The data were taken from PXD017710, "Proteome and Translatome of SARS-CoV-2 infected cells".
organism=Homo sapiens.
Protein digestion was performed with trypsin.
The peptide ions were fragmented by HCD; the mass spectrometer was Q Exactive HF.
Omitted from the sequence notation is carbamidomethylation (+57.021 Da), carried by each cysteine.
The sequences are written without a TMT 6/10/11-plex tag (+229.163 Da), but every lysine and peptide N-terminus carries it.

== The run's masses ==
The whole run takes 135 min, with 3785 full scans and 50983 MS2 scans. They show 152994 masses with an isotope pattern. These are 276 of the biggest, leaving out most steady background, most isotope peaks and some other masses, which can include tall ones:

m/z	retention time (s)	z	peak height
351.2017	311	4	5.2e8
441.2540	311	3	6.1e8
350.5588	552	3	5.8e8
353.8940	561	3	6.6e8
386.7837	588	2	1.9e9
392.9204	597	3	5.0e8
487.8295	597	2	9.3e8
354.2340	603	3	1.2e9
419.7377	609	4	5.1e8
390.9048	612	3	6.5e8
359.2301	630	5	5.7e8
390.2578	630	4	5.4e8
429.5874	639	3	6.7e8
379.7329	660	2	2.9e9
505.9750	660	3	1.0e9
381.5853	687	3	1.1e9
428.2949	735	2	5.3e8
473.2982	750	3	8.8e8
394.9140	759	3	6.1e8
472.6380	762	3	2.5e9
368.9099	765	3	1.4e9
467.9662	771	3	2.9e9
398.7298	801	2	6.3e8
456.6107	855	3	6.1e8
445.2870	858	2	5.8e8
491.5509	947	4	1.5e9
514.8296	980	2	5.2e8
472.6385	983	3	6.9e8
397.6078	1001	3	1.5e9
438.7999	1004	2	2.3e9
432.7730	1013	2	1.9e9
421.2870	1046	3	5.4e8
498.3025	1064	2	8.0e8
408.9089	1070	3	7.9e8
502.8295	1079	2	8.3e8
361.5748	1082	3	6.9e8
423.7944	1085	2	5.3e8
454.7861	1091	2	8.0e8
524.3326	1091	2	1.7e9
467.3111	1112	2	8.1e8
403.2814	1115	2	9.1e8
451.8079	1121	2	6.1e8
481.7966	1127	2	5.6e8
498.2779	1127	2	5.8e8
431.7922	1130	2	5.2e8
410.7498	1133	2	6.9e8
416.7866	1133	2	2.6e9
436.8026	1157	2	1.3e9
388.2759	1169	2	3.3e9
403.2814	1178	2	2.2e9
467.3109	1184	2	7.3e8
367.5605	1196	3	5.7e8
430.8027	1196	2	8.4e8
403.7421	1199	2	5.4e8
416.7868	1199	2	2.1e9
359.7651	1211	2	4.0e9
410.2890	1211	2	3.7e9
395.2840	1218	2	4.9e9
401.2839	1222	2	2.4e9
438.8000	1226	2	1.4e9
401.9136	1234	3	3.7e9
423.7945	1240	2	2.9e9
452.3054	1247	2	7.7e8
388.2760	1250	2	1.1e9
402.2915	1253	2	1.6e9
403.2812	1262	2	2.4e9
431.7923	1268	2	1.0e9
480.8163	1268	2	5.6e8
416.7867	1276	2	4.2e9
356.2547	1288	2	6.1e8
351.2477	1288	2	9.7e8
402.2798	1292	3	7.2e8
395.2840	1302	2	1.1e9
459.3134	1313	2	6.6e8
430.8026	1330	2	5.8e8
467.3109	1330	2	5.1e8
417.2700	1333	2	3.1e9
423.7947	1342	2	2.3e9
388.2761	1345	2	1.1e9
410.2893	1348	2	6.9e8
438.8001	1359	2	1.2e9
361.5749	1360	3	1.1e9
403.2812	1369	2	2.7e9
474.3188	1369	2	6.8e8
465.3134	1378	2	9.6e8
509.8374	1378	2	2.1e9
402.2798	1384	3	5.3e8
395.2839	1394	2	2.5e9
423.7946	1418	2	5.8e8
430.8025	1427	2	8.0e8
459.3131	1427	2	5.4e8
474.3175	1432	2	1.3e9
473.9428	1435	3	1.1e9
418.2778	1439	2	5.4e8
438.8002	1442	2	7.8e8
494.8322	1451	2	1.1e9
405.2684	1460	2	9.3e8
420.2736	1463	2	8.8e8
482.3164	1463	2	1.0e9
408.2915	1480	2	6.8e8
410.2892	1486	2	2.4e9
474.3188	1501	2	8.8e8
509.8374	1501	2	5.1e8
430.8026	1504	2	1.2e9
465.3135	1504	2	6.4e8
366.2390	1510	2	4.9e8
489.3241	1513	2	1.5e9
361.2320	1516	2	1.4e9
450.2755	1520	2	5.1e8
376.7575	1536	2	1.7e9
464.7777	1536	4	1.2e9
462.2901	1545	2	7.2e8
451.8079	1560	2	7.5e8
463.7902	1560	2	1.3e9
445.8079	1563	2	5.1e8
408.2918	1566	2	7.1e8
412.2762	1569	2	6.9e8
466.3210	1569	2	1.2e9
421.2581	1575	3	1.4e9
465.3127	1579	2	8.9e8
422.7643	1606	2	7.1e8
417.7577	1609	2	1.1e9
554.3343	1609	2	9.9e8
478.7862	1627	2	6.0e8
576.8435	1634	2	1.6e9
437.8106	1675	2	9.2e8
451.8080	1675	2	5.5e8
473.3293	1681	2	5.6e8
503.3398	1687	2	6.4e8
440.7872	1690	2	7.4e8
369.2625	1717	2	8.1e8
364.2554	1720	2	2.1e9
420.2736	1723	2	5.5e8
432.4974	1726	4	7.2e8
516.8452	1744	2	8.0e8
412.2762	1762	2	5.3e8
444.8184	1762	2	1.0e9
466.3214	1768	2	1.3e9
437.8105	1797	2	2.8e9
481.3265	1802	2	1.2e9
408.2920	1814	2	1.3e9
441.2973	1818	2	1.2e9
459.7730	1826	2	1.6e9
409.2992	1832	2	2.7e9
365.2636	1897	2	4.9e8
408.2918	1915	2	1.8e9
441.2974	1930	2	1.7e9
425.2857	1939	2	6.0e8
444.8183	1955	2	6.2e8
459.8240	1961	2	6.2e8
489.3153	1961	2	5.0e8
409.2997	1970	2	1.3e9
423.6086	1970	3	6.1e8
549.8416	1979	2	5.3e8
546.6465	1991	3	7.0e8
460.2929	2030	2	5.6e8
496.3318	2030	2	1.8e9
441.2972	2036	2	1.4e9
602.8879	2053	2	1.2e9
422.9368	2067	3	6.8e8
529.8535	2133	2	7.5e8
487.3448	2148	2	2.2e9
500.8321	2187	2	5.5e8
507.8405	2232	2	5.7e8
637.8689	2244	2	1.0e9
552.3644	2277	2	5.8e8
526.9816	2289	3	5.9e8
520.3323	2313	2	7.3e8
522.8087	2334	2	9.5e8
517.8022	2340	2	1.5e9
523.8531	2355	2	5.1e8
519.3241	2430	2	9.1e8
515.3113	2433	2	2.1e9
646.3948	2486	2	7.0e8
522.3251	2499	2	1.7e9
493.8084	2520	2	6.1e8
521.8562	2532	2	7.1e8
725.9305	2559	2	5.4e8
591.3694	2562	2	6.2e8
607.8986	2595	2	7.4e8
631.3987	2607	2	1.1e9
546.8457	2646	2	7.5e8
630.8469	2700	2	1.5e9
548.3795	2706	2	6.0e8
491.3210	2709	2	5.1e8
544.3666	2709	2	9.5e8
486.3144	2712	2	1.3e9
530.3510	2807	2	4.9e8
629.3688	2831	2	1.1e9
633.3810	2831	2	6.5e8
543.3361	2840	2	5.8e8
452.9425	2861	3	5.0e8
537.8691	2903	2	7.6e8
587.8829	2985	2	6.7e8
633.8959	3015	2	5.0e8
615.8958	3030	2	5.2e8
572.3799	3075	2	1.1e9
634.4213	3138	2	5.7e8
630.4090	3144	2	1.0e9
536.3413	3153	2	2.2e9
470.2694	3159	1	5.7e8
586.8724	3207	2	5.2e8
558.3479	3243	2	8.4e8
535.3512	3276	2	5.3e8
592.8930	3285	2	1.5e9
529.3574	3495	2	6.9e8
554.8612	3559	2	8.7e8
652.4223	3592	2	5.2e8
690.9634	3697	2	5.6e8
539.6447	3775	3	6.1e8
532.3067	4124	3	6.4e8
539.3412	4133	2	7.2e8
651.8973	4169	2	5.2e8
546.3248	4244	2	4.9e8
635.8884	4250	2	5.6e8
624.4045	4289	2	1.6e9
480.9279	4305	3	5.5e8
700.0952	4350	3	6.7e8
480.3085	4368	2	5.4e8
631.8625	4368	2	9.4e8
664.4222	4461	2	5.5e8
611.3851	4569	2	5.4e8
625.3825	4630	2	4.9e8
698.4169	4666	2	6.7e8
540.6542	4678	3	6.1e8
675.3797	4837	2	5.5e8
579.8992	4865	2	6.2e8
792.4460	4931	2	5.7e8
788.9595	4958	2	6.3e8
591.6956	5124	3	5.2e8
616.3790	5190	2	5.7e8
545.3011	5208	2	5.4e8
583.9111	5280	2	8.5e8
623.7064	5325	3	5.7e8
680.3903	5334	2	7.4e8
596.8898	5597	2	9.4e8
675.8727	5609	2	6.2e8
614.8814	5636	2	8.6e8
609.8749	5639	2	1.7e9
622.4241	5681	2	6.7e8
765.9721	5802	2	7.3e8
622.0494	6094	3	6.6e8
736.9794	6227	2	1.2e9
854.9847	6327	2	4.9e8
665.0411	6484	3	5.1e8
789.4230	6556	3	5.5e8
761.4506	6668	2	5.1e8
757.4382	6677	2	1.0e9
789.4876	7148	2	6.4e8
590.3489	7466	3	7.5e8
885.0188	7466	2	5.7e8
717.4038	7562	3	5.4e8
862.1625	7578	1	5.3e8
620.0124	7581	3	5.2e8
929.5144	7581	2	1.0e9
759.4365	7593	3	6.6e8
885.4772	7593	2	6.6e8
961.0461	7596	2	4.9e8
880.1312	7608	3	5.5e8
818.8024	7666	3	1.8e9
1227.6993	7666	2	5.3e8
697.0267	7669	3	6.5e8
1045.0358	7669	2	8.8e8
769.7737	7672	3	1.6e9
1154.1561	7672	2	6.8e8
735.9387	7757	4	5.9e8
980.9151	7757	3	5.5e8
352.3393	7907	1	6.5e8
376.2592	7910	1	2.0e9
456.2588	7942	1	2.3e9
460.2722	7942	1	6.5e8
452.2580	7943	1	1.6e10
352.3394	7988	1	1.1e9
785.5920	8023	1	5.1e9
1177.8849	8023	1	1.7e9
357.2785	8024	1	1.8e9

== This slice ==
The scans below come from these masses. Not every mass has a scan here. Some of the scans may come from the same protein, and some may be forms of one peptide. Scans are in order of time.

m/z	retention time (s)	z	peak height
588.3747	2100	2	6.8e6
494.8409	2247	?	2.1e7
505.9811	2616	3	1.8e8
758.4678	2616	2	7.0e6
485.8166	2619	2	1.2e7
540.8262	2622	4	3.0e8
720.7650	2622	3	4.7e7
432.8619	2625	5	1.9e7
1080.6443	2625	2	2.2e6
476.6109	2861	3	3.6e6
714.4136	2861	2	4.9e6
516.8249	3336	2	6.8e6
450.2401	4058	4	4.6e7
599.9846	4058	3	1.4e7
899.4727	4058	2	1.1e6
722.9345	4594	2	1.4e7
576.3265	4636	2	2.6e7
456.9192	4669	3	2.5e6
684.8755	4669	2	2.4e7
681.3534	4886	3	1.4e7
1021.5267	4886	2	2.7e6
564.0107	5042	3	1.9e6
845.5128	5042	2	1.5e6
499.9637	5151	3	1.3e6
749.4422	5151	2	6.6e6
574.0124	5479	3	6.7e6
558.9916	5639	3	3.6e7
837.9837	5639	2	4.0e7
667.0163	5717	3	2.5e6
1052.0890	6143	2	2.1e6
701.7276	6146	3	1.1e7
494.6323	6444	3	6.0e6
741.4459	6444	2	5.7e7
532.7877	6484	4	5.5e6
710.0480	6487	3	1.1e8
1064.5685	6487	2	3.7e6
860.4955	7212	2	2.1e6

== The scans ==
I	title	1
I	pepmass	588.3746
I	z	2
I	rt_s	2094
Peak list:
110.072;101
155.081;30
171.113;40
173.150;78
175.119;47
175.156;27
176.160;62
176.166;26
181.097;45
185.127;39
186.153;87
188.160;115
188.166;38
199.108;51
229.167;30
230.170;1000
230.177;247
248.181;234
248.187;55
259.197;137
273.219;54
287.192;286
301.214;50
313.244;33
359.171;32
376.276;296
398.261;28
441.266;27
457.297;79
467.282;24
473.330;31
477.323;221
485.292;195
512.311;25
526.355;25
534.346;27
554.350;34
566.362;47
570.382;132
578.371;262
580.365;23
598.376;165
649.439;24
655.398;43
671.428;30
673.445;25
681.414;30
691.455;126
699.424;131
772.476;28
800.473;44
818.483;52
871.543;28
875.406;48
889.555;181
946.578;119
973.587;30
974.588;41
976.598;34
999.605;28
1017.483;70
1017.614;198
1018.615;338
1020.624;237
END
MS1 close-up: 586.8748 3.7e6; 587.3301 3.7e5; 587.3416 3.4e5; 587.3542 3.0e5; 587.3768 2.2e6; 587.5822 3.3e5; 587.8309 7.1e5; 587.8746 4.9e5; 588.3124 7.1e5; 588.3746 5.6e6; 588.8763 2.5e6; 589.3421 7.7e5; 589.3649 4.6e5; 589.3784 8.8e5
Fragment assignments:
intact tag	230.170
y1	376.276
b1	287.192
y3	578.371
y2	477.323
b3	485.292
y6	889.555
b4	598.376
a1	259.197
a4	570.382
b5	699.424
y4	691.455
a3	457.297
b6	800.473
b5-H2O	681.414
a5	671.428
a6	772.476
y6-H2O	871.543
y4-H2O	673.445
b3-H2O	467.282
b4-H2O	580.365
Possible sequences:
#1 GPTLTTK (firm, 99%)

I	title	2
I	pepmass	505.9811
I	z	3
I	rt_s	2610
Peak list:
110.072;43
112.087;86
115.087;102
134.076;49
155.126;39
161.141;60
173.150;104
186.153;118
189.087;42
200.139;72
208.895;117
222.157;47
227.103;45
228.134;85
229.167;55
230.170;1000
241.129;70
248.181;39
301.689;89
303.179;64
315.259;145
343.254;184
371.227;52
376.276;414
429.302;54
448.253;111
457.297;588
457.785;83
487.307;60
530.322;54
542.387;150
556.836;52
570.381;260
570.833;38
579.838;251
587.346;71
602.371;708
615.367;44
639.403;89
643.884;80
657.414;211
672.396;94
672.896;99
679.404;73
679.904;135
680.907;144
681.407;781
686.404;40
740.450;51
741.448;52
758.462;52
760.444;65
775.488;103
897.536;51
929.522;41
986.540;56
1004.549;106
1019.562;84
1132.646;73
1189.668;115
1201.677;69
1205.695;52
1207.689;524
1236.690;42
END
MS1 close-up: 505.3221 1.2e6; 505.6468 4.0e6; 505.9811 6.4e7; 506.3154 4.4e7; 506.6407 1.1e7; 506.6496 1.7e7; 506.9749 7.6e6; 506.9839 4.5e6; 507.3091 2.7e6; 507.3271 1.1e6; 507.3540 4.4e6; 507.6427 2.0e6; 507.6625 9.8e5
Fragment assignments:
intact tag	230.170
y3	602.371
b2	457.297
y1	376.276
b3	570.381
b4	657.414
b1	343.254
a3	542.387
a1	315.259
b4-H2O	639.403
y3++	301.689
immonium R-NH3	112.087
b6++	457.785
y8++	587.346
y2-H2O	487.307
y7++	530.322
a2	429.302
b5	758.462
y4-NH3++	371.227
b5-H2O	740.450
b6-NH3	897.536
y6-NH3	929.522
b8++	570.833
Possible sequences:
#1 LNLSTRPEK (firm, 99%)

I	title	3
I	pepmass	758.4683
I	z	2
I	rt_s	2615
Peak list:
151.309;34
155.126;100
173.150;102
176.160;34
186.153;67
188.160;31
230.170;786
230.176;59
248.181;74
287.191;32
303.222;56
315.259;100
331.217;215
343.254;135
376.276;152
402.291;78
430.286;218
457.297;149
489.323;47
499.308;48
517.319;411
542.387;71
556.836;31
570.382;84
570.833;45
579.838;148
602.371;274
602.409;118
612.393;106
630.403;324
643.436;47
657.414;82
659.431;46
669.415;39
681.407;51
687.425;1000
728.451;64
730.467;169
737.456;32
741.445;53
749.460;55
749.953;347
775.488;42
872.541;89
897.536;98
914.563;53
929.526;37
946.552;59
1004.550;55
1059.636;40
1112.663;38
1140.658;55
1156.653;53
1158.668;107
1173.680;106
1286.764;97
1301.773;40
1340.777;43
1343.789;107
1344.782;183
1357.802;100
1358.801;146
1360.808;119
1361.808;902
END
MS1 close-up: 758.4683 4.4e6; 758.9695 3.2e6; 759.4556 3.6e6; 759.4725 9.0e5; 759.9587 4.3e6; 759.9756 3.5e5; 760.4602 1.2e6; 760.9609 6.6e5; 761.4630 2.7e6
Same neutral mass as scan 2, at another charge and at about the same time. Shared peaks include that scan's b1, b2, b3, b4, b8++, y1 and y3.
Fragment assignments:
intact tag	230.170
prec-NH3++	749.953
y3	602.371
y1	376.276
b2	457.297
b1	343.254
y8	1173.680
a1	315.259
b6-NH3	897.536
b3	570.382
b4	657.414
a3	542.387
y6	946.552
b8	1140.658
prec-H2O++	749.460
b6	914.563
y8-NH3	1156.653
b8++	570.833
y7	1059.636
a8	1112.663
y6-NH3	929.526
Possible sequences:
#1 LNLSTRPEK (firm, 99%)

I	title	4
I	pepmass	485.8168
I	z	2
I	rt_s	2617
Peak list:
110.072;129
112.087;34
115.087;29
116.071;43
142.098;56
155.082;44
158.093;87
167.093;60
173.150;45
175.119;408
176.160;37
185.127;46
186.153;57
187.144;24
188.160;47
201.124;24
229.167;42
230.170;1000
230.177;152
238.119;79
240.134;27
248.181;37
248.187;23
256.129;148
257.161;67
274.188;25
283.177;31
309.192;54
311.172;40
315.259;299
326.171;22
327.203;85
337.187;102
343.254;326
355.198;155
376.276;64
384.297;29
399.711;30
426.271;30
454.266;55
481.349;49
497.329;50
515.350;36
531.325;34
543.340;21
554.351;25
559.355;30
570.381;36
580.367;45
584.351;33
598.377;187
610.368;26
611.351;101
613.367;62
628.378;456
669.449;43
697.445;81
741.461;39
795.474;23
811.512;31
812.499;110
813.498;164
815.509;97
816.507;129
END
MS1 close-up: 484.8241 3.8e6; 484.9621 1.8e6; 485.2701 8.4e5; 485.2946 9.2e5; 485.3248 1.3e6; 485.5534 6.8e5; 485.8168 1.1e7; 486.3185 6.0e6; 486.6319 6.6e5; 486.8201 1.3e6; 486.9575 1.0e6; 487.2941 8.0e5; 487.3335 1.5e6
Fragment assignments:
intact tag	230.170
y6	628.378
y1	175.119
b1	343.254
a1	315.259
b4	598.377
PGTV internal	355.198
PGT internal	256.129
y6-NH3	611.351
y1-NH3	158.093
b5	697.445
PGT-H2O internal	238.119
y2-NH3	257.161
PGTVV internal	454.266
b3	497.329
b4-H2O	580.367
a5	669.449
a4	570.381
immonium R-NH3	112.087
y5	531.325
y6-H2O	610.368
y2	274.188
Possible sequences:
#1 IPGTVVR (firm, 99%)

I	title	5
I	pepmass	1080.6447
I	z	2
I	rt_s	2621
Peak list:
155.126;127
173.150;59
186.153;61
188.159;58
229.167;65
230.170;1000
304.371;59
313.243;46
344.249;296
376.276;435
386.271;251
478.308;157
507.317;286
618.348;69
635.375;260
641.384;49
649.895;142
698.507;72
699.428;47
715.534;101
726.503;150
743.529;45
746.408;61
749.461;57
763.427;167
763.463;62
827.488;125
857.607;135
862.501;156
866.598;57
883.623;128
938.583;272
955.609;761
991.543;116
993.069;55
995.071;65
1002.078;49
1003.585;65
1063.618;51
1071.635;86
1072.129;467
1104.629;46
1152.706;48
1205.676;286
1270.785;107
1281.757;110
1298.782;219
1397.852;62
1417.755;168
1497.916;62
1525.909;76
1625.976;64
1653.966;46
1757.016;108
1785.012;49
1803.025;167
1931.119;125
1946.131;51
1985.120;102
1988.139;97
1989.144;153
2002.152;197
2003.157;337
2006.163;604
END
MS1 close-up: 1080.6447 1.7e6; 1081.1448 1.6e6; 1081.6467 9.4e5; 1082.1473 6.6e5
Fragment assignments:
intact tag	230.170
b4	955.609
prec-NH3++	1072.129
y1	376.276
y2	507.317
y8	1205.676
b4-NH3	938.583
y3	635.375
b1	386.271
b7	1298.782
y10	1417.755
y4	763.427
y5	862.501
b2-NH3	726.503
b7++	649.895
b10++	827.488
y6	991.543
b7-NH3	1281.757
y11-H2O	1757.016
a7	1270.785
a2	715.534
prec-H2O++	1071.635
b9	1525.909
y3-NH3	618.348
a10	1625.976
b8	1397.852
b9++	763.463
a9	1497.916
y4-NH3	746.408
b7-NH3++	641.384
b11	1785.012
b6-NH3	1152.706
b8++	699.428
b10	1653.966
y7	1104.629
b2	743.529
Possible sequences:
#1 RKPDTIEVQQMK (firm, 99%)

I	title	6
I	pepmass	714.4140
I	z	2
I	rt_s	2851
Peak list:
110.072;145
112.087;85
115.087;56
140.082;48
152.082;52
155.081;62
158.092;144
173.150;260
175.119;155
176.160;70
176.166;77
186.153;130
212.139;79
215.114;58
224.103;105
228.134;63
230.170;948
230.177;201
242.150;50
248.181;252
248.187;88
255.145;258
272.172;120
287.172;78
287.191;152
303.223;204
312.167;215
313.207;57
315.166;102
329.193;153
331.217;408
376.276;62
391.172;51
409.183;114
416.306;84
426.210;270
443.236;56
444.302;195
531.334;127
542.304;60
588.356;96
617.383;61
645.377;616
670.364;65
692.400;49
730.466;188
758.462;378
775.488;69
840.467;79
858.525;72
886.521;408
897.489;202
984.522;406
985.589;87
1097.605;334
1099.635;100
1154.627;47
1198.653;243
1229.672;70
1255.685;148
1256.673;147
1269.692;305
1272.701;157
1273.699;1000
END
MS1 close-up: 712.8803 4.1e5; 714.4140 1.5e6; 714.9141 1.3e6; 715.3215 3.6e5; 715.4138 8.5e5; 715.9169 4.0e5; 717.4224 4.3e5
Fragment assignments:
intact tag	230.170
b5	645.377
b1	331.217
b7	886.521
y10	984.522
b6	758.462
y11	1097.605
y4-NH3	426.210
y2-NH3	255.145
y3-NH3	312.167
a1	303.223
y9	897.489
b2	444.302
a6	730.466
y1	175.119
y3	329.193
y1-NH3	158.092
b3	531.334
y2	272.172
LSGG internal	315.166
b9	1099.635
b4	588.356
b8	985.589
immonium R-NH3	112.087
a2	416.306
y8	840.467
a7	858.525
y6	670.364
QV internal	228.134
GP internal	155.081
a5	617.383
y5	542.304
y4	443.236
IQ internal	242.150
Possible sequences:
#1 TLSGGIQVNGPR (firm, 99%)

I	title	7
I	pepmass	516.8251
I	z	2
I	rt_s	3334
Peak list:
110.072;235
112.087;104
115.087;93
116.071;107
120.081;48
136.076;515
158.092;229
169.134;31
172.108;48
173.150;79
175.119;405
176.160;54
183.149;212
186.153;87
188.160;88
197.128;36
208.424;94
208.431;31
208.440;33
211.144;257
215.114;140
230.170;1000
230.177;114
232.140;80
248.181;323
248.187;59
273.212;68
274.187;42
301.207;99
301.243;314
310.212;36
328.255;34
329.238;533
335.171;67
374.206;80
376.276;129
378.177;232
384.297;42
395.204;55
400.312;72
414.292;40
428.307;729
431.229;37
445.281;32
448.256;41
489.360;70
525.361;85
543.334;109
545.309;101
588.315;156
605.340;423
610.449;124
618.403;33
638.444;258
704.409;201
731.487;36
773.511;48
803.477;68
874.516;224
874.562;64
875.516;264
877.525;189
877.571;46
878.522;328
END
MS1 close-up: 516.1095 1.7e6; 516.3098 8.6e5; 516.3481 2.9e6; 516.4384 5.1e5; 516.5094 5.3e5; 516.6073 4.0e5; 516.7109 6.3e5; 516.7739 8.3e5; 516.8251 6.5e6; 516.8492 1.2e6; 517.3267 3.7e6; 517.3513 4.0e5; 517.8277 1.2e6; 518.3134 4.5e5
Fragment assignments:
intact tag	230.170
b2	428.307
b1	329.238
immonium Y	136.076
y5	605.340
y1	175.119
a1	301.243
b4	638.444
PL internal	211.144
y3-NH3	378.177
y1-NH3	158.092
PL-CO internal	183.149
y6	704.409
y5-NH3	588.315
y2-NH3	215.114
a4	610.449
immonium R-NH3	112.087
b3	525.361
y2	232.140
PLY internal	374.206
a2	400.312
y3	395.204
PLYG internal	431.229
VP internal	197.128
VPL internal	310.212
VP-CO internal	169.134
Possible sequences:
#1 VVPLYGR (firm, 99%)

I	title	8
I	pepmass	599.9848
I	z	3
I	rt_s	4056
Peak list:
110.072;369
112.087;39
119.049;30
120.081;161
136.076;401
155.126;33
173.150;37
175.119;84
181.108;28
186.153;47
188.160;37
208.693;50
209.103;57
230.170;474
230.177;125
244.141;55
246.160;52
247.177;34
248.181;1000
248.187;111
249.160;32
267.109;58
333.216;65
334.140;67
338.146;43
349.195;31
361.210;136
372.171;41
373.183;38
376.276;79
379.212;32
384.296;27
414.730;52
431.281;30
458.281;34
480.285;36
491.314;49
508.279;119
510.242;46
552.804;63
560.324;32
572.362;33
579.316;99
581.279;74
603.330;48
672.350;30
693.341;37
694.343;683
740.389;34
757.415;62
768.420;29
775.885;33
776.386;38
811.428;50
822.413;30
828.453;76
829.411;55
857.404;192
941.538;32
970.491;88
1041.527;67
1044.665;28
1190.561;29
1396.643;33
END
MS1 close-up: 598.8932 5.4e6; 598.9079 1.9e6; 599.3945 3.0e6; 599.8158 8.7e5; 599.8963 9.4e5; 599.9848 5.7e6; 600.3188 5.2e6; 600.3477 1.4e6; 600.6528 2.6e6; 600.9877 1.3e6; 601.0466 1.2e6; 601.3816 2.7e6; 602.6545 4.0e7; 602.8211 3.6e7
Fragment assignments:
b4	694.343
intact tag	230.170
immonium H	110.072
immonium F	120.081
b1	361.210
b2	508.279
b3	579.316
y1	376.276
FAD internal	334.140
a1	333.216
y7++	552.804
a2	480.285
Possible sequences:
#1 MFADDLHNLNK and a sodium ion in place of a proton (+21.982 Da), position not fixed by the fragments (good, 85%)

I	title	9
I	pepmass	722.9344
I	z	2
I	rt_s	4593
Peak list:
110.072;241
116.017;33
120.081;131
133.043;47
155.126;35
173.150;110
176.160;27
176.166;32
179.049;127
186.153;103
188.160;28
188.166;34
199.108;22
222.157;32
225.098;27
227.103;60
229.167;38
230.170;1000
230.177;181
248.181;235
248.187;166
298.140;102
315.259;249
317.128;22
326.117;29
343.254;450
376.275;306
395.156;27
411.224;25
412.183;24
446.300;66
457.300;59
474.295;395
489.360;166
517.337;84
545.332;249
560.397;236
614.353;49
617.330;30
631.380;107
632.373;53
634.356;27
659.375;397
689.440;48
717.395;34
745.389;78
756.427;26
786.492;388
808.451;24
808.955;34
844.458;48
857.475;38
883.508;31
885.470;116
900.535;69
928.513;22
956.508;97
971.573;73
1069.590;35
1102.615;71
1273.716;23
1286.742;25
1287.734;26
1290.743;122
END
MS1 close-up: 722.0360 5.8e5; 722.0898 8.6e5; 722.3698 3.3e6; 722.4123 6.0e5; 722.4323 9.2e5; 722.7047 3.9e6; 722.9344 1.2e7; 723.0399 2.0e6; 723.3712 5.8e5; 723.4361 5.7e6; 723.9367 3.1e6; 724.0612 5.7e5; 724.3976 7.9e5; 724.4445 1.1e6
Fragment assignments:
intact tag	230.170
b1	343.254
b4	659.375
b2	474.295
y5	786.492
y1	376.275
b3	545.332
a1	315.259
y3	560.397
y2	489.360
b6	885.470
a4	631.380
PEA internal	298.140
b7	956.508
a3	517.337
y7	971.573
y8	1102.615
y6	900.535
a2	446.300
PE internal	227.103
y4	689.440
a6	857.475
b8	1069.590
y6-NH3	883.508
b5	756.427
PEAL internal	411.224
ANPE internal	412.183
a7	928.513
MAN internal	317.128
PE-CO internal	199.108
Possible sequences:
#1 LMANPEALK (firm, 99%)

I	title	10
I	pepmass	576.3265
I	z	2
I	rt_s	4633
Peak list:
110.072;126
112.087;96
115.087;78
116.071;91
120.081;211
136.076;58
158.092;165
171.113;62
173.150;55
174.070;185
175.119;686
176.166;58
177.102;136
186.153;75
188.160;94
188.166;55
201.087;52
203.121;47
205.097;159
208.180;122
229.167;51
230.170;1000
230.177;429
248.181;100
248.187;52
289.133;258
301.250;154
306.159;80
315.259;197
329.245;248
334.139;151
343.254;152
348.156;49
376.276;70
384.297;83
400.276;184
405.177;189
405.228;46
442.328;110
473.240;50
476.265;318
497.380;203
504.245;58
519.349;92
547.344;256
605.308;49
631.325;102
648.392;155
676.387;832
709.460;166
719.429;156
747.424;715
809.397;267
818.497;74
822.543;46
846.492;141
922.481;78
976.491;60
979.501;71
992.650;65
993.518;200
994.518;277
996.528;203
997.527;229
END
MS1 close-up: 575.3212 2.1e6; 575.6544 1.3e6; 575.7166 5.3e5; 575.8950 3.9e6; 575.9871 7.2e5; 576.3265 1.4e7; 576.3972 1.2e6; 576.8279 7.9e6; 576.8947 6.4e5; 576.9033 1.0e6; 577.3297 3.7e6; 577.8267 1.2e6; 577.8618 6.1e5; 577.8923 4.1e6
Fragment assignments:
intact tag	230.170
b4	676.387
b5	747.424
y1	175.119
y4	476.265
y7	809.397
y2-NH3	289.133
b3	547.344
immonium F	120.081
a1	315.259
GFEA internal	405.177
b2	400.276
y1-NH3	158.092
GF internal	205.097
a5	719.429
a4	648.392
b1	343.254
GFE internal	334.139
b6	846.492
GF-CO internal	177.102
immonium R-NH3	112.087
a3	519.349
y2	306.159
a6	818.497
AV internal	171.113
EA internal	201.087
FEA internal	348.156
y5	605.308
y3	405.228
Possible sequences:
#1 IGFEAVMR (firm, 99%)

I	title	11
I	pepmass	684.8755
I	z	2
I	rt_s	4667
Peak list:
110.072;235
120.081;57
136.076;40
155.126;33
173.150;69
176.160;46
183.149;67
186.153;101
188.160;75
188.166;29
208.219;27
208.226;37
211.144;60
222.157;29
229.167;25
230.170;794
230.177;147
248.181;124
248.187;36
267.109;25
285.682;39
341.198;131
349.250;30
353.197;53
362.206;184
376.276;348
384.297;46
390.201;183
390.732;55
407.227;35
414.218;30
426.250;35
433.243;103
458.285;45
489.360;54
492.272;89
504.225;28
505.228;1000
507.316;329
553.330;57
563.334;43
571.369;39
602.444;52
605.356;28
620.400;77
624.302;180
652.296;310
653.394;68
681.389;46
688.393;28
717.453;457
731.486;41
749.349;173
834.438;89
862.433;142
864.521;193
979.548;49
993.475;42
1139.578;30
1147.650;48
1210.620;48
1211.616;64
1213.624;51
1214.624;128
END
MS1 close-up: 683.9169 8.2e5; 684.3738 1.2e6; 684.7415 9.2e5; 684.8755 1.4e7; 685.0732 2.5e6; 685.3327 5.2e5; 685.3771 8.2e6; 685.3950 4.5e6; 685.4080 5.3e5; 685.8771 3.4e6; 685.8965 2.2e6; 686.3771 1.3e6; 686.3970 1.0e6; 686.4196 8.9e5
Fragment assignments:
b2	505.228
intact tag	230.170
y4	717.453
y1	376.276
y2	507.316
b3	652.296
y5	864.521
a1	362.206
b1	390.201
a3	624.302
b4	749.349
b5	862.433
a5	834.438
y3	620.400
PI-CO internal	183.149
PI internal	211.144
immonium F	120.081
y6	979.548
b6	993.475
Possible sequences:
#1 CDFPIMK (firm, 99%)

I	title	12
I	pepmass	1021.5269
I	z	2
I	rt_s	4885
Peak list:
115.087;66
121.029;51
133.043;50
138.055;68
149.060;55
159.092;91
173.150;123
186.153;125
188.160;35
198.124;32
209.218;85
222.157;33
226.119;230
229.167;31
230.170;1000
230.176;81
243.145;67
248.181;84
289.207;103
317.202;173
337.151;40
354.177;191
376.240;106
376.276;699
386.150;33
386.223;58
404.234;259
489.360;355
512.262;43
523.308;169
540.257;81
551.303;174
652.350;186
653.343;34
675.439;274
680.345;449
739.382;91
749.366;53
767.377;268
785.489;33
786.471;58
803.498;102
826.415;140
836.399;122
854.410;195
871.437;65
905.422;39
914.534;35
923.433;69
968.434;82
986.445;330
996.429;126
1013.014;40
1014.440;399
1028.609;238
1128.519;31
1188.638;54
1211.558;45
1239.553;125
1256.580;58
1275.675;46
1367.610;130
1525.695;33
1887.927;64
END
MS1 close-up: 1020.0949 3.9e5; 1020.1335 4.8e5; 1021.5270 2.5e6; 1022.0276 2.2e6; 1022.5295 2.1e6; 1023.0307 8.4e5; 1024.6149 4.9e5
Fragment assignments:
intact tag	230.170
y1	376.276
b4	680.345
b7	1014.440
y2	489.360
a7	986.445
y3	675.439
b5	767.377
b2	404.234
y6	1028.609
PQ internal	226.119
b6	854.410
PQQ internal	354.177
a4	652.350
b3	551.303
b1	317.202
a3	523.308
a6	826.415
b10	1367.610
b7-H2O	996.429
b9	1239.553
b6-H2O	836.399
a2	376.240
a1	289.207
y4	803.498
a5	739.382
immonium W	159.092
PQQW internal	540.257
b2-H2O	386.223
y4-NH3	786.471
y7	1188.638
b5-H2O	749.366
immonium C(cam)	133.043
y8	1275.675
a9	1211.558
prec-NH3++	1013.014
y5-NH3	914.534
PQQWI internal	653.343
CPQ internal	386.150
y4-H2O	785.489
PQ-CO internal	198.124
Possible sequences:
#1 SSFESSCPQQWIK (firm, 99%)

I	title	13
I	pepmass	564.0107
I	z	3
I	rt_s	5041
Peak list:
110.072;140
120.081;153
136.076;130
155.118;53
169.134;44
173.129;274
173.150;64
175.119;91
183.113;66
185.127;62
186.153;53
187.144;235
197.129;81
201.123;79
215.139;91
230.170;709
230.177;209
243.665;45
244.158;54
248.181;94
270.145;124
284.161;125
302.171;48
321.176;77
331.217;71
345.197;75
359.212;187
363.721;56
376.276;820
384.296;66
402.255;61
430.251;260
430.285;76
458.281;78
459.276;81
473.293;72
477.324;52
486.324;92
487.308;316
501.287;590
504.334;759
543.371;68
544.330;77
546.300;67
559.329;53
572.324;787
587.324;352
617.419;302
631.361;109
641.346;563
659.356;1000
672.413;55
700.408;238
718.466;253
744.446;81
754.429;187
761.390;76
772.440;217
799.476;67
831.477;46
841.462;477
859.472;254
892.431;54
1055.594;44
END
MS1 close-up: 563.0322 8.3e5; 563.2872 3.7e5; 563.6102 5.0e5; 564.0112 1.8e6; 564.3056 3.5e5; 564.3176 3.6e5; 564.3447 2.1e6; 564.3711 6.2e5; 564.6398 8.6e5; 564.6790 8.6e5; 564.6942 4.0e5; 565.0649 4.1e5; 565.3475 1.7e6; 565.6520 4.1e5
Fragment assignments:
b5	659.356
y1	376.276
b4	572.324
y2	504.334
intact tag	230.170
b3	501.287
b5-H2O	641.346
b7-H2O	841.462
y2-NH3	487.308
y3	617.419
SL-CO internal	173.129
b2	430.251
b7	859.472
y4	718.466
LT-CO internal	187.144
b6	772.440
b1	359.212
b6-H2O	754.429
SLT-H2O internal	284.161
a5	631.361
y2-H2O	486.324
LT internal	215.139
a6	744.446
LT-H2O internal	197.129
SL internal	201.123
a4	544.330
a3	473.293
a1	331.217
SL-H2O internal	183.113
a2	402.255
y2-NH3++	244.158
SLT internal	302.171
a7	831.477
b9-H2O	1055.594
Possible sequences:
#1 EAAASLSLTLQK (firm, 99%)

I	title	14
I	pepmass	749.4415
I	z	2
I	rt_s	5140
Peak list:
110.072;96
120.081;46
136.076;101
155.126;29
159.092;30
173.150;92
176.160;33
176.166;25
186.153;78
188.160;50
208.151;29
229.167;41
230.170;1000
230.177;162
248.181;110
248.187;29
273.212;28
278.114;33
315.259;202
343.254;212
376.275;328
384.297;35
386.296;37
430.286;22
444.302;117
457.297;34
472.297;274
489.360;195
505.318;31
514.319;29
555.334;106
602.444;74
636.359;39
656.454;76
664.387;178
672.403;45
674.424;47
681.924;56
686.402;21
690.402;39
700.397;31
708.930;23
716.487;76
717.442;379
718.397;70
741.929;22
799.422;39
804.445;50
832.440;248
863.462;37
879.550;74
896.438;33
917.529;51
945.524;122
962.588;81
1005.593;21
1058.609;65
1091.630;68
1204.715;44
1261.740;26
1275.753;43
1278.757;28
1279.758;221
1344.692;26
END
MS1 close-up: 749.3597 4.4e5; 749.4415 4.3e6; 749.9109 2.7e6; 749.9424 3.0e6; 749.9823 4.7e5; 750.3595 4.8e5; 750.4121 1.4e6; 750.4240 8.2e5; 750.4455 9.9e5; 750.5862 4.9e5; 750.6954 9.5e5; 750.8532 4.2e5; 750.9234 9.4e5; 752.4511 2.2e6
Fragment assignments:
intact tag	230.170
prec-CH4SO++	717.442
y1	376.275
b2	472.297
b5-CH4SO	832.440
b1	343.254
a1	315.259
y2	489.360
b6-CH4SO	945.524
a2	444.302
b3-CH4SO	555.334
immonium Y	136.076
y6-CH4SO	962.588
y4	716.487
y5	879.550
y3	602.444
b4-CH4SO	718.397
y7-CH4SO	1091.630
b7-CH4SO	1058.609
b5	896.438
Possible sequences:
#1 LEM(ox)YNILK (firm, 99%)

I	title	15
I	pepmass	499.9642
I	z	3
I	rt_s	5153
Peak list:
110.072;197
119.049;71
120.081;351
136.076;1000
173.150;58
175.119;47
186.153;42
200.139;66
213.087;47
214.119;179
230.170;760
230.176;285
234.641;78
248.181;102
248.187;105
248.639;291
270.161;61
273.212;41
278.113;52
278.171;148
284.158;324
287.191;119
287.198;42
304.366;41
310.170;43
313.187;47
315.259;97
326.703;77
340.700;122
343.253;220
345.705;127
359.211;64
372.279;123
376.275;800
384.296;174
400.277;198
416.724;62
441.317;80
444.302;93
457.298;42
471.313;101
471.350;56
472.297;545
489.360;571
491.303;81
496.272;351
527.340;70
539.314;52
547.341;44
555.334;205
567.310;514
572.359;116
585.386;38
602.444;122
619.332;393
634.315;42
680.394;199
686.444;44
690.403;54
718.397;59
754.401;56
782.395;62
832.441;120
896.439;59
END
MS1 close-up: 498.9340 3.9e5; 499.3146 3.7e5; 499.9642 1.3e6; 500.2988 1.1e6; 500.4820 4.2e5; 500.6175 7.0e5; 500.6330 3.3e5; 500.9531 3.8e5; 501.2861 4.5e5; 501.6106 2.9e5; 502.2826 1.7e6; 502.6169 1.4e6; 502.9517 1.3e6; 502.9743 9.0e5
The same neutral mass as scan 14, in a different charge state and at about the same time. Recurring here: that scan's b1, b2, b5, y1, y2 and y3.
Fragment assignments:
immonium Y	136.076
y1	376.275
intact tag	230.170
y2	489.360
b2	472.297
b3	619.332
b1	343.253
b3-CH4SO	555.334
y3	602.444
b5-CH4SO	832.441
a1	315.259
a2	444.302
b4	782.395
b4-CH4SO	718.397
b5	896.439
y2-H2O	471.350
a4	754.401
Possible sequences:
#1 LEM(ox)YNILK (firm, 99%)

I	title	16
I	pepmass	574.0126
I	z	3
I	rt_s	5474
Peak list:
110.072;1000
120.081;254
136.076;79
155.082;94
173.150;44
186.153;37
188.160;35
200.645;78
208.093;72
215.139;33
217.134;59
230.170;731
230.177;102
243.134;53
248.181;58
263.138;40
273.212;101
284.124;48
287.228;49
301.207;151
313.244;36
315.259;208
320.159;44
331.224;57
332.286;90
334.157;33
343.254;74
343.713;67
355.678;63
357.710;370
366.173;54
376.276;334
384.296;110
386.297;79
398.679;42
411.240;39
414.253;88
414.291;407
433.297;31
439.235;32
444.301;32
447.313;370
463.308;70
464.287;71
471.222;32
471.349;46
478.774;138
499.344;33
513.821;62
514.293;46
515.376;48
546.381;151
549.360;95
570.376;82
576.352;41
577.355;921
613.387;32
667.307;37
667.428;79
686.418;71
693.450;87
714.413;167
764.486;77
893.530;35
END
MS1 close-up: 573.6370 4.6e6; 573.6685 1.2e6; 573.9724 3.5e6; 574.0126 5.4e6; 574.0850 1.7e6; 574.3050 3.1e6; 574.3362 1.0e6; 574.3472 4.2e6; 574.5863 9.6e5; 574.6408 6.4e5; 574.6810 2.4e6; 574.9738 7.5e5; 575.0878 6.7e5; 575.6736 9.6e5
Fragment assignments:
immonium H	110.072
b3	577.355
intact tag	230.170
b2	414.291
y2	447.313
b4++	357.710
y1	376.276
immonium F	120.081
b4	714.413
b1	301.207
y3	546.381
b6++	478.774
a1	273.212
a3	549.360
b5++	414.253
y4	693.450
a2	386.297
immonium Y	136.076
y5	764.486
a4	686.418
LE internal	243.134
b7++	514.293
y6	893.530
LE-CO internal	215.139
Possible sequences:
#1 AIYHLEAFVAK (firm, 99%)

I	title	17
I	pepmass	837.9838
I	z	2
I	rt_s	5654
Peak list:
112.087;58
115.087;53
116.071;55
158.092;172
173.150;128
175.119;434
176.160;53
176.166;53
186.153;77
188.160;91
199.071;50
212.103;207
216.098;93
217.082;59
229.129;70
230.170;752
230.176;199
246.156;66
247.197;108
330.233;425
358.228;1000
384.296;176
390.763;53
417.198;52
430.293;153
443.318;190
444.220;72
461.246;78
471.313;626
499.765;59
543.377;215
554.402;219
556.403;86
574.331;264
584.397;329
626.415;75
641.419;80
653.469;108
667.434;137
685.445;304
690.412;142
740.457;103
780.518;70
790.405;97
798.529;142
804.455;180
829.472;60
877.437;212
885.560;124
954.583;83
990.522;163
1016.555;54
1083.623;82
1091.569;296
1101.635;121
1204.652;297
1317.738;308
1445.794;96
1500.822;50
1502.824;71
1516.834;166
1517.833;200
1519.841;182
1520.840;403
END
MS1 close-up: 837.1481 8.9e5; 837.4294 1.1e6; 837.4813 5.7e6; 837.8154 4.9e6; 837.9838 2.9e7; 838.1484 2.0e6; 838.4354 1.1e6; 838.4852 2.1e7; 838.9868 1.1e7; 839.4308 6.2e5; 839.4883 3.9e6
Fragment assignments:
b1	358.228
intact tag	230.170
b2	471.313
y1	175.119
a1	330.233
b3	584.397
y12	1317.738
b4	685.445
y11	1204.652
y10	1091.569
y5	574.331
y8	877.437
a2	443.318
y1-NH3	158.092
y9	990.522
b5	798.529
b4-H2O	667.434
b6	885.560
b8	1101.635
y7	790.405
SQ internal	216.098
a3	556.403
b7-H2O	954.583
b8-H2O	1083.623
y4	461.246
y4-NH3	444.220
y2-NH3	229.129
b5-H2O	780.518
y2	246.156
prec-NH3++	829.472
SE internal	217.082
immonium R-NH3	112.087
LSSE internal	417.198
SE-H2O internal	199.071
Possible sequences:
#1 QLLTLSSELSQAR (firm, 99%)

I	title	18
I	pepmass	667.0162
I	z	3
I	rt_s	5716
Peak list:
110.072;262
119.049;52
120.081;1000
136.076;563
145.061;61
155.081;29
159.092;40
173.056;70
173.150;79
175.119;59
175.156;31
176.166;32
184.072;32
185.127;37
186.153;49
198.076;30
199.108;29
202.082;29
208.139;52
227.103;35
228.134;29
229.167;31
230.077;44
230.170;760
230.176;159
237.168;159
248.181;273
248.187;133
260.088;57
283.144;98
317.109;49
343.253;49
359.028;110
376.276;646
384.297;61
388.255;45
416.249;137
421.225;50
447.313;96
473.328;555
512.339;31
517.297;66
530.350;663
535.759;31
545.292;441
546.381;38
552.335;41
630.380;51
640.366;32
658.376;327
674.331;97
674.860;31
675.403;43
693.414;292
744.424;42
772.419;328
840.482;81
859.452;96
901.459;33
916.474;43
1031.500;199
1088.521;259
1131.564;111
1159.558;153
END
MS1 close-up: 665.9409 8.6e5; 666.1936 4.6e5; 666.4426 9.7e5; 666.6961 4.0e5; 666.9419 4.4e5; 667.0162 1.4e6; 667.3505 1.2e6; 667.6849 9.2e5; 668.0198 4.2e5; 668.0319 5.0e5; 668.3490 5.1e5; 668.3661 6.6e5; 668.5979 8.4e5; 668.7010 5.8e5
Fragment assignments:
immonium F	120.081
intact tag	230.170
y3	530.350
y1	376.276
immonium Y	136.076
y2	473.328
b2	545.292
b4	772.419
b3	658.376
y4	693.414
b8	1088.521
b7	1031.500
y2++	237.168
b9	1159.558
b1	416.249
a9	1131.564
b5	859.452
y5	840.482
GD internal	173.056
a2	517.297
SG internal	145.061
SGD internal	260.088
a3	630.380
SGDG internal	317.109
a1	388.255
GDG internal	230.077
y4-H2O	675.403
b6	916.474
a4	744.424
immonium W	159.092
NS-H2O internal	184.072
b3-H2O	640.366
y3-H2O	512.339
NS internal	202.082
LN internal	228.134
GP internal	155.081
Possible sequences:
#1 WELNSGDGAFYGPK (firm, 99%)

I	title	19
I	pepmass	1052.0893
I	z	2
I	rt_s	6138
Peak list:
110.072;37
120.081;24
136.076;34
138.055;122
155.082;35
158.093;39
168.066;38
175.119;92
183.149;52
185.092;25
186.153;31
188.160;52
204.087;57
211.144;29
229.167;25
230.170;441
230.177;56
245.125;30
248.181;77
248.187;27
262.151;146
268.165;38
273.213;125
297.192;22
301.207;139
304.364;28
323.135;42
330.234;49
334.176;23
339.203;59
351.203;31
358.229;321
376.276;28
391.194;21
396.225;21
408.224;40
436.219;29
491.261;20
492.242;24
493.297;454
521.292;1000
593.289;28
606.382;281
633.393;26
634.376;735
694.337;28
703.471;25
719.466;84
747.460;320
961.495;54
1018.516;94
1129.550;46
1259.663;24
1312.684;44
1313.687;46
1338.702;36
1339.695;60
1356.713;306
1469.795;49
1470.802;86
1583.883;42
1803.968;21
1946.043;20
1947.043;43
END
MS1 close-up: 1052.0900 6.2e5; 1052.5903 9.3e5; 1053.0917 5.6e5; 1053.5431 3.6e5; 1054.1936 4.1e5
Fragment assignments:
b3	521.292
b4	634.376
a3	493.297
intact tag	230.170
b2	358.229
b5	747.460
y13	1356.713
a4	606.382
y2	262.151
b1	301.207
a1	273.213
y10	1018.516
y1	175.119
y14 13C	1470.802
a5	719.466
y13-NH3	1339.695
PLQ internal	339.203
y9	961.495
IP-CO internal	183.149
y14	1469.795
a2	330.234
y11-NH3	1129.550
y1-NH3	158.093
PGL internal	268.165
y13-H2O	1338.702
GP internal	155.082
immonium Y	136.076
y2-NH3	245.125
IP internal	211.144
y5	593.289
y6	694.337
y12	1259.663
y4	492.242
GYI internal	334.176
y3	391.194
PLQG internal	396.225
Possible sequences:
#1 AGYIIPLQGPGLTTTESR (firm, 99%)

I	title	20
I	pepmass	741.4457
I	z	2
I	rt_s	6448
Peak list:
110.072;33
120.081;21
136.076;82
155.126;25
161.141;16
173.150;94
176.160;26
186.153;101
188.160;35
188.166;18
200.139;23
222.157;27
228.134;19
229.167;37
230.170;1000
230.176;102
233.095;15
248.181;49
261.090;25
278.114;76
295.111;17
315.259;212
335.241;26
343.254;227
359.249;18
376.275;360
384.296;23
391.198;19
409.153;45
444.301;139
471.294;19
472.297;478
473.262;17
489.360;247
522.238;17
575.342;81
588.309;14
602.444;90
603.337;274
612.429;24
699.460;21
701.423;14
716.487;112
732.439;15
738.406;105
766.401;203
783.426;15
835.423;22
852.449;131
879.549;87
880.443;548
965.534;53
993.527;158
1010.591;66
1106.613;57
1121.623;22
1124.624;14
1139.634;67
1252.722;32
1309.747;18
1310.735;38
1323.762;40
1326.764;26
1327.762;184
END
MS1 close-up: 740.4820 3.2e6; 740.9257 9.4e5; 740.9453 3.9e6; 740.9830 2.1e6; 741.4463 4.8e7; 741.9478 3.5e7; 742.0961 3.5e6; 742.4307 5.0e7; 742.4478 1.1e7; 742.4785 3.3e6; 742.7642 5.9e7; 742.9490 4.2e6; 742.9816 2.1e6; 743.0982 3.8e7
Compared with scan 14, the neutral mass is about 15.99 Da lighter. Shared peaks include scan 14's b1, b2, y1, y2, y3, y4 and y5. Moved by the same mass: that scan's b5 to 880.443.
Fragment assignments:
intact tag	230.170
b5	880.443
b2	472.297
y1	376.275
b3	603.337
y2	489.360
b1	343.254
a1	315.259
b4	766.401
b6	993.527
a2	444.301
a5	852.449
y4	716.487
a4	738.406
y3	602.444
y5	879.549
immonium Y	136.076
a3	575.342
YN internal	278.114
y7	1139.634
y6	1010.591
b7	1106.613
a6	965.534
MYN internal	409.153
EM internal	261.090
NI-CO internal	200.139
y7-H2O	1121.623
y4-NH3	699.460
NI internal	228.134
YNI internal	391.198
y1-NH3	359.249
MYNI internal	522.238
MY internal	295.111
EM-CO internal	233.095
prec-H2O++	732.439
Possible sequences:
#1 LEMYNILK (firm, 99%)

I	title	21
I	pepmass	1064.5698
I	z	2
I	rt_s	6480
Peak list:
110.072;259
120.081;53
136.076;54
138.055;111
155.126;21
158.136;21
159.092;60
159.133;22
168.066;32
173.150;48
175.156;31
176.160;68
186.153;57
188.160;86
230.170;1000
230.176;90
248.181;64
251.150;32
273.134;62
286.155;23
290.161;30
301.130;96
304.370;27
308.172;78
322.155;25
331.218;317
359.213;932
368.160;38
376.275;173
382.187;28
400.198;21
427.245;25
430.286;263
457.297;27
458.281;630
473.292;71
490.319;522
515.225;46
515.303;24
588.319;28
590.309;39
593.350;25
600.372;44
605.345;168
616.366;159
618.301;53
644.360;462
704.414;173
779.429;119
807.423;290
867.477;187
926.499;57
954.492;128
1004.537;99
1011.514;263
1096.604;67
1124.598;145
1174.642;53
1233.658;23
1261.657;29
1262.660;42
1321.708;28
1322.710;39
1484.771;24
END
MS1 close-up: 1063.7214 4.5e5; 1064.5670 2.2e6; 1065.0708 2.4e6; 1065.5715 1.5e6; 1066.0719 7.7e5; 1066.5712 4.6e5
Fragment assignments:
intact tag	230.170
b1	359.213
b2	458.281
y2	490.319
b3	644.360
a1	331.218
b4	807.423
a2	430.286
b6	1011.514
immonium H	110.072
y5	867.477
y1	376.275
y4	704.414
y3	605.345
a3	616.366
b7	1124.598
b5	954.492
a4	779.429
y6	1004.537
HY internal	301.130
GLH internal	308.172
y2-NH3	473.292
a7	1096.604
HY-CO internal	273.134
immonium W	159.092
a5	926.499
immonium Y	136.076
y8	1174.642
immonium F	120.081
HYVD internal	515.225
b8 13C	1262.660
y9 13C	1322.710
YFG internal	368.160
LH internal	251.150
b8	1261.657
y9	1321.708
y3-NH3	588.319
y10	1484.771
VW internal	286.155
a8	1233.658
HYV internal	400.198
Possible sequences:
#1 EVWYFGLHYVDNK (firm, 99%)

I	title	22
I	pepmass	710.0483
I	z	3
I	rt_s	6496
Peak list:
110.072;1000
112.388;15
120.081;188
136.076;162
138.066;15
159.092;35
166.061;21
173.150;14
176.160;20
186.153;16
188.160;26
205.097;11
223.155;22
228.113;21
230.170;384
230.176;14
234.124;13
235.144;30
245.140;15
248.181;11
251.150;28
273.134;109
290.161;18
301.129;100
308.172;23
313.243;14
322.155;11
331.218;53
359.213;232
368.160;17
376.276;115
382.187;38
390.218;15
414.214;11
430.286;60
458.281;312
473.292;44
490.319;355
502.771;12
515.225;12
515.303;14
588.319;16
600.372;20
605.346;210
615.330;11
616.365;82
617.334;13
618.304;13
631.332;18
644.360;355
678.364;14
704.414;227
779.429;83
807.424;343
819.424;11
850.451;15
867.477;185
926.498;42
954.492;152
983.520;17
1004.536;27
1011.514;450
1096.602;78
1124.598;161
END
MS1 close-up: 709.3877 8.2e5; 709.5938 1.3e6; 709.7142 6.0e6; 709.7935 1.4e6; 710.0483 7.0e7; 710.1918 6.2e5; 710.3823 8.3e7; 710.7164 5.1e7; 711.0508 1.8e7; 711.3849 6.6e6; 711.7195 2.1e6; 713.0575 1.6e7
Same neutral mass as scan 21, in a different charge state and at about the same time. Recurring here: that scan's b6, b7, y1, y2, y3, y4, y5 and y6.
Fragment assignments:
immonium H	110.072
b6	1011.514
intact tag	230.170
y2	490.319
b3	644.360
b4	807.424
b2	458.281
b1	359.213
y4	704.414
y3	605.346
immonium F	120.081
y5	867.477
immonium Y	136.076
b7	1124.598
b5	954.492
y1	376.276
HY-CO internal	273.134
HY internal	301.129
a4	779.429
a3	616.365
a7	1096.602
a2	430.286
a1	331.218
y2-NH3	473.292
a5	926.498
immonium W	159.092
LH internal	251.150
y6	1004.536
GLH internal	308.172
LH-CO internal	223.155
b8++	631.332
YFG internal	368.160
a6	983.520
y3-NH3	588.319
y5-NH3	850.451
HYVD internal	515.225
y6++	502.771
FG internal	205.097
LHY internal	414.214
Possible sequences:
#1 EVWYFGLHYVDNK (firm, 99%)

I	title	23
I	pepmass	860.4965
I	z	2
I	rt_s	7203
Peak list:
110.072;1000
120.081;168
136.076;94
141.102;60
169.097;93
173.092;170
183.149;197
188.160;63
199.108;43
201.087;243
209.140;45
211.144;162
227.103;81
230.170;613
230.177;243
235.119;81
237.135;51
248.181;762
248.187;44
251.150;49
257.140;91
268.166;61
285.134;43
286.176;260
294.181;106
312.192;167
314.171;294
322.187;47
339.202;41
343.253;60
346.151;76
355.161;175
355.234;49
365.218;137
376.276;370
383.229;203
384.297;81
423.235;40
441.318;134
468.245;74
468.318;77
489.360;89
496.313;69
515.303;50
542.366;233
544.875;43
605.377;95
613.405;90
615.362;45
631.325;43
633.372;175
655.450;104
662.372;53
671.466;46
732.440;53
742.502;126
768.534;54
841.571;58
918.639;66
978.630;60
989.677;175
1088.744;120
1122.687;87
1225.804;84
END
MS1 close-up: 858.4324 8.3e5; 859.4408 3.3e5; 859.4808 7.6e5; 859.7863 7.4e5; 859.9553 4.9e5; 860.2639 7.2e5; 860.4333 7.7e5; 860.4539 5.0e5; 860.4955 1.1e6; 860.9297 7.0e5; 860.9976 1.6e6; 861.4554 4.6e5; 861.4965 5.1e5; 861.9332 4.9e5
Fragment assignments: nothing assigned
Possible sequences: unknown

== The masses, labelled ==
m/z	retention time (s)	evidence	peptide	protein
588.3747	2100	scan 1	GPTLTTK	ATP9A
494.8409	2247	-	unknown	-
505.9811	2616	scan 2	LNLSTRPEK	TARS1
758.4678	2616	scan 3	LNLSTRPEK	TARS1
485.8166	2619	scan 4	IPGTVVR	ATP9A (or a close relative)
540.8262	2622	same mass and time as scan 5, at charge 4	RKPDTIEVQQMK	EZR (or a close relative)
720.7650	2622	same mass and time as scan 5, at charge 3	RKPDTIEVQQMK	EZR (or a close relative)
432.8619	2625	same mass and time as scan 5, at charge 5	RKPDTIEVQQMK	EZR (or a close relative)
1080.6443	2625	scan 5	RKPDTIEVQQMK	EZR (or a close relative)
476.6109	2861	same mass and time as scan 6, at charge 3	TLSGGIQVNGPR	GBP1
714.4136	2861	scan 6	TLSGGIQVNGPR	GBP1
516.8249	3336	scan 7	VVPLYGR	RNF5
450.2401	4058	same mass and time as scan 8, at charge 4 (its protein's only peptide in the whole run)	MFADDLHNLNK, carrying a sodium ion in place of a proton (+21.982 Da) at an undetermined site	MRPL51 (rests on one peptide)
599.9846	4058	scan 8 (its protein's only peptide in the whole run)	MFADDLHNLNK with a sodium ion in place of a proton (+21.982 Da) (unlocalised)	MRPL51 (rests on one peptide)
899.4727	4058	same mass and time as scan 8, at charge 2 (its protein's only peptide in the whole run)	MFADDLHNLNK with a sodium ion in place of a proton (+21.982 Da); the site is not settled	MRPL51 (rests on one peptide)
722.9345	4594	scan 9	LMANPEALK	GBP1
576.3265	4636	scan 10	IGFEAVMR	SEC24A (or a close relative)
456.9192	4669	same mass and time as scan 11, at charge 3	CDFPIMK	GLO1
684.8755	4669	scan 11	CDFPIMK	GLO1
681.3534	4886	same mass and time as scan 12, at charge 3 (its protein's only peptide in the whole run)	SSFESSCPQQWIK	COA6 (rests on one peptide)
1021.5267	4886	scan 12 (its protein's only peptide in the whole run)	SSFESSCPQQWIK	COA6 (rests on one peptide)
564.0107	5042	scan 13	EAAASLSLTLQK	SUN2
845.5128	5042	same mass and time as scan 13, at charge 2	EAAASLSLTLQK	SUN2
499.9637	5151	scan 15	LEM(ox)YNILK	TARS1
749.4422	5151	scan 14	LEM(ox)YNILK	TARS1
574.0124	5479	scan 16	AIYHLEAFVAK	RFC3
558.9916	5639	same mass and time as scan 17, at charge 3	QLLTLSSELSQAR	EZR
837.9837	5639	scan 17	QLLTLSSELSQAR	EZR
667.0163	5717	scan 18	WELNSGDGAFYGPK	TARS1
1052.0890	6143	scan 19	AGYIIPLQGPGLTTTESR	GAA
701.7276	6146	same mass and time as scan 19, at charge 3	AGYIIPLQGPGLTTTESR	GAA
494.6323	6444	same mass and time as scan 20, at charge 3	LEMYNILK	TARS1
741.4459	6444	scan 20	LEMYNILK	TARS1
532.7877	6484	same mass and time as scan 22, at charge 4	EVWYFGLHYVDNK	EZR
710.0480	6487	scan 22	EVWYFGLHYVDNK	EZR
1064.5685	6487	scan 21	EVWYFGLHYVDNK	EZR
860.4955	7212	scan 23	unknown	-

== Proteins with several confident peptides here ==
- Scans 1 and 4: 2 peptides of Probable phospholipid-transporting ATPase IIA (ATP9A, O75110). These scans cover residues 368-374 and 441-447 of its 1047 residues. 1 of the peptides could also come from a close relative.
- Scans 2, 3, 14, 15, 18 and 20: 3 peptides of Threonine--tRNA ligase 1, cytoplasmic (TARS1, P26639). These scans cover residues 58-65, 496-504 and 530-543 of its 723 residues.
- Scans 5, 17, 21 and 22: 3 peptides of Ezrin (EZR, P15311). These scans cover residues 41-53, 295-306 and 530-542 of its 586 residues. 1 of the peptides could also come from a close relative.
- Scans 6 and 9: 2 peptides of Guanylate-binding protein 1 (GBP1, P32455). These scans cover residues 21-29 and 281-292 of its 592 residues.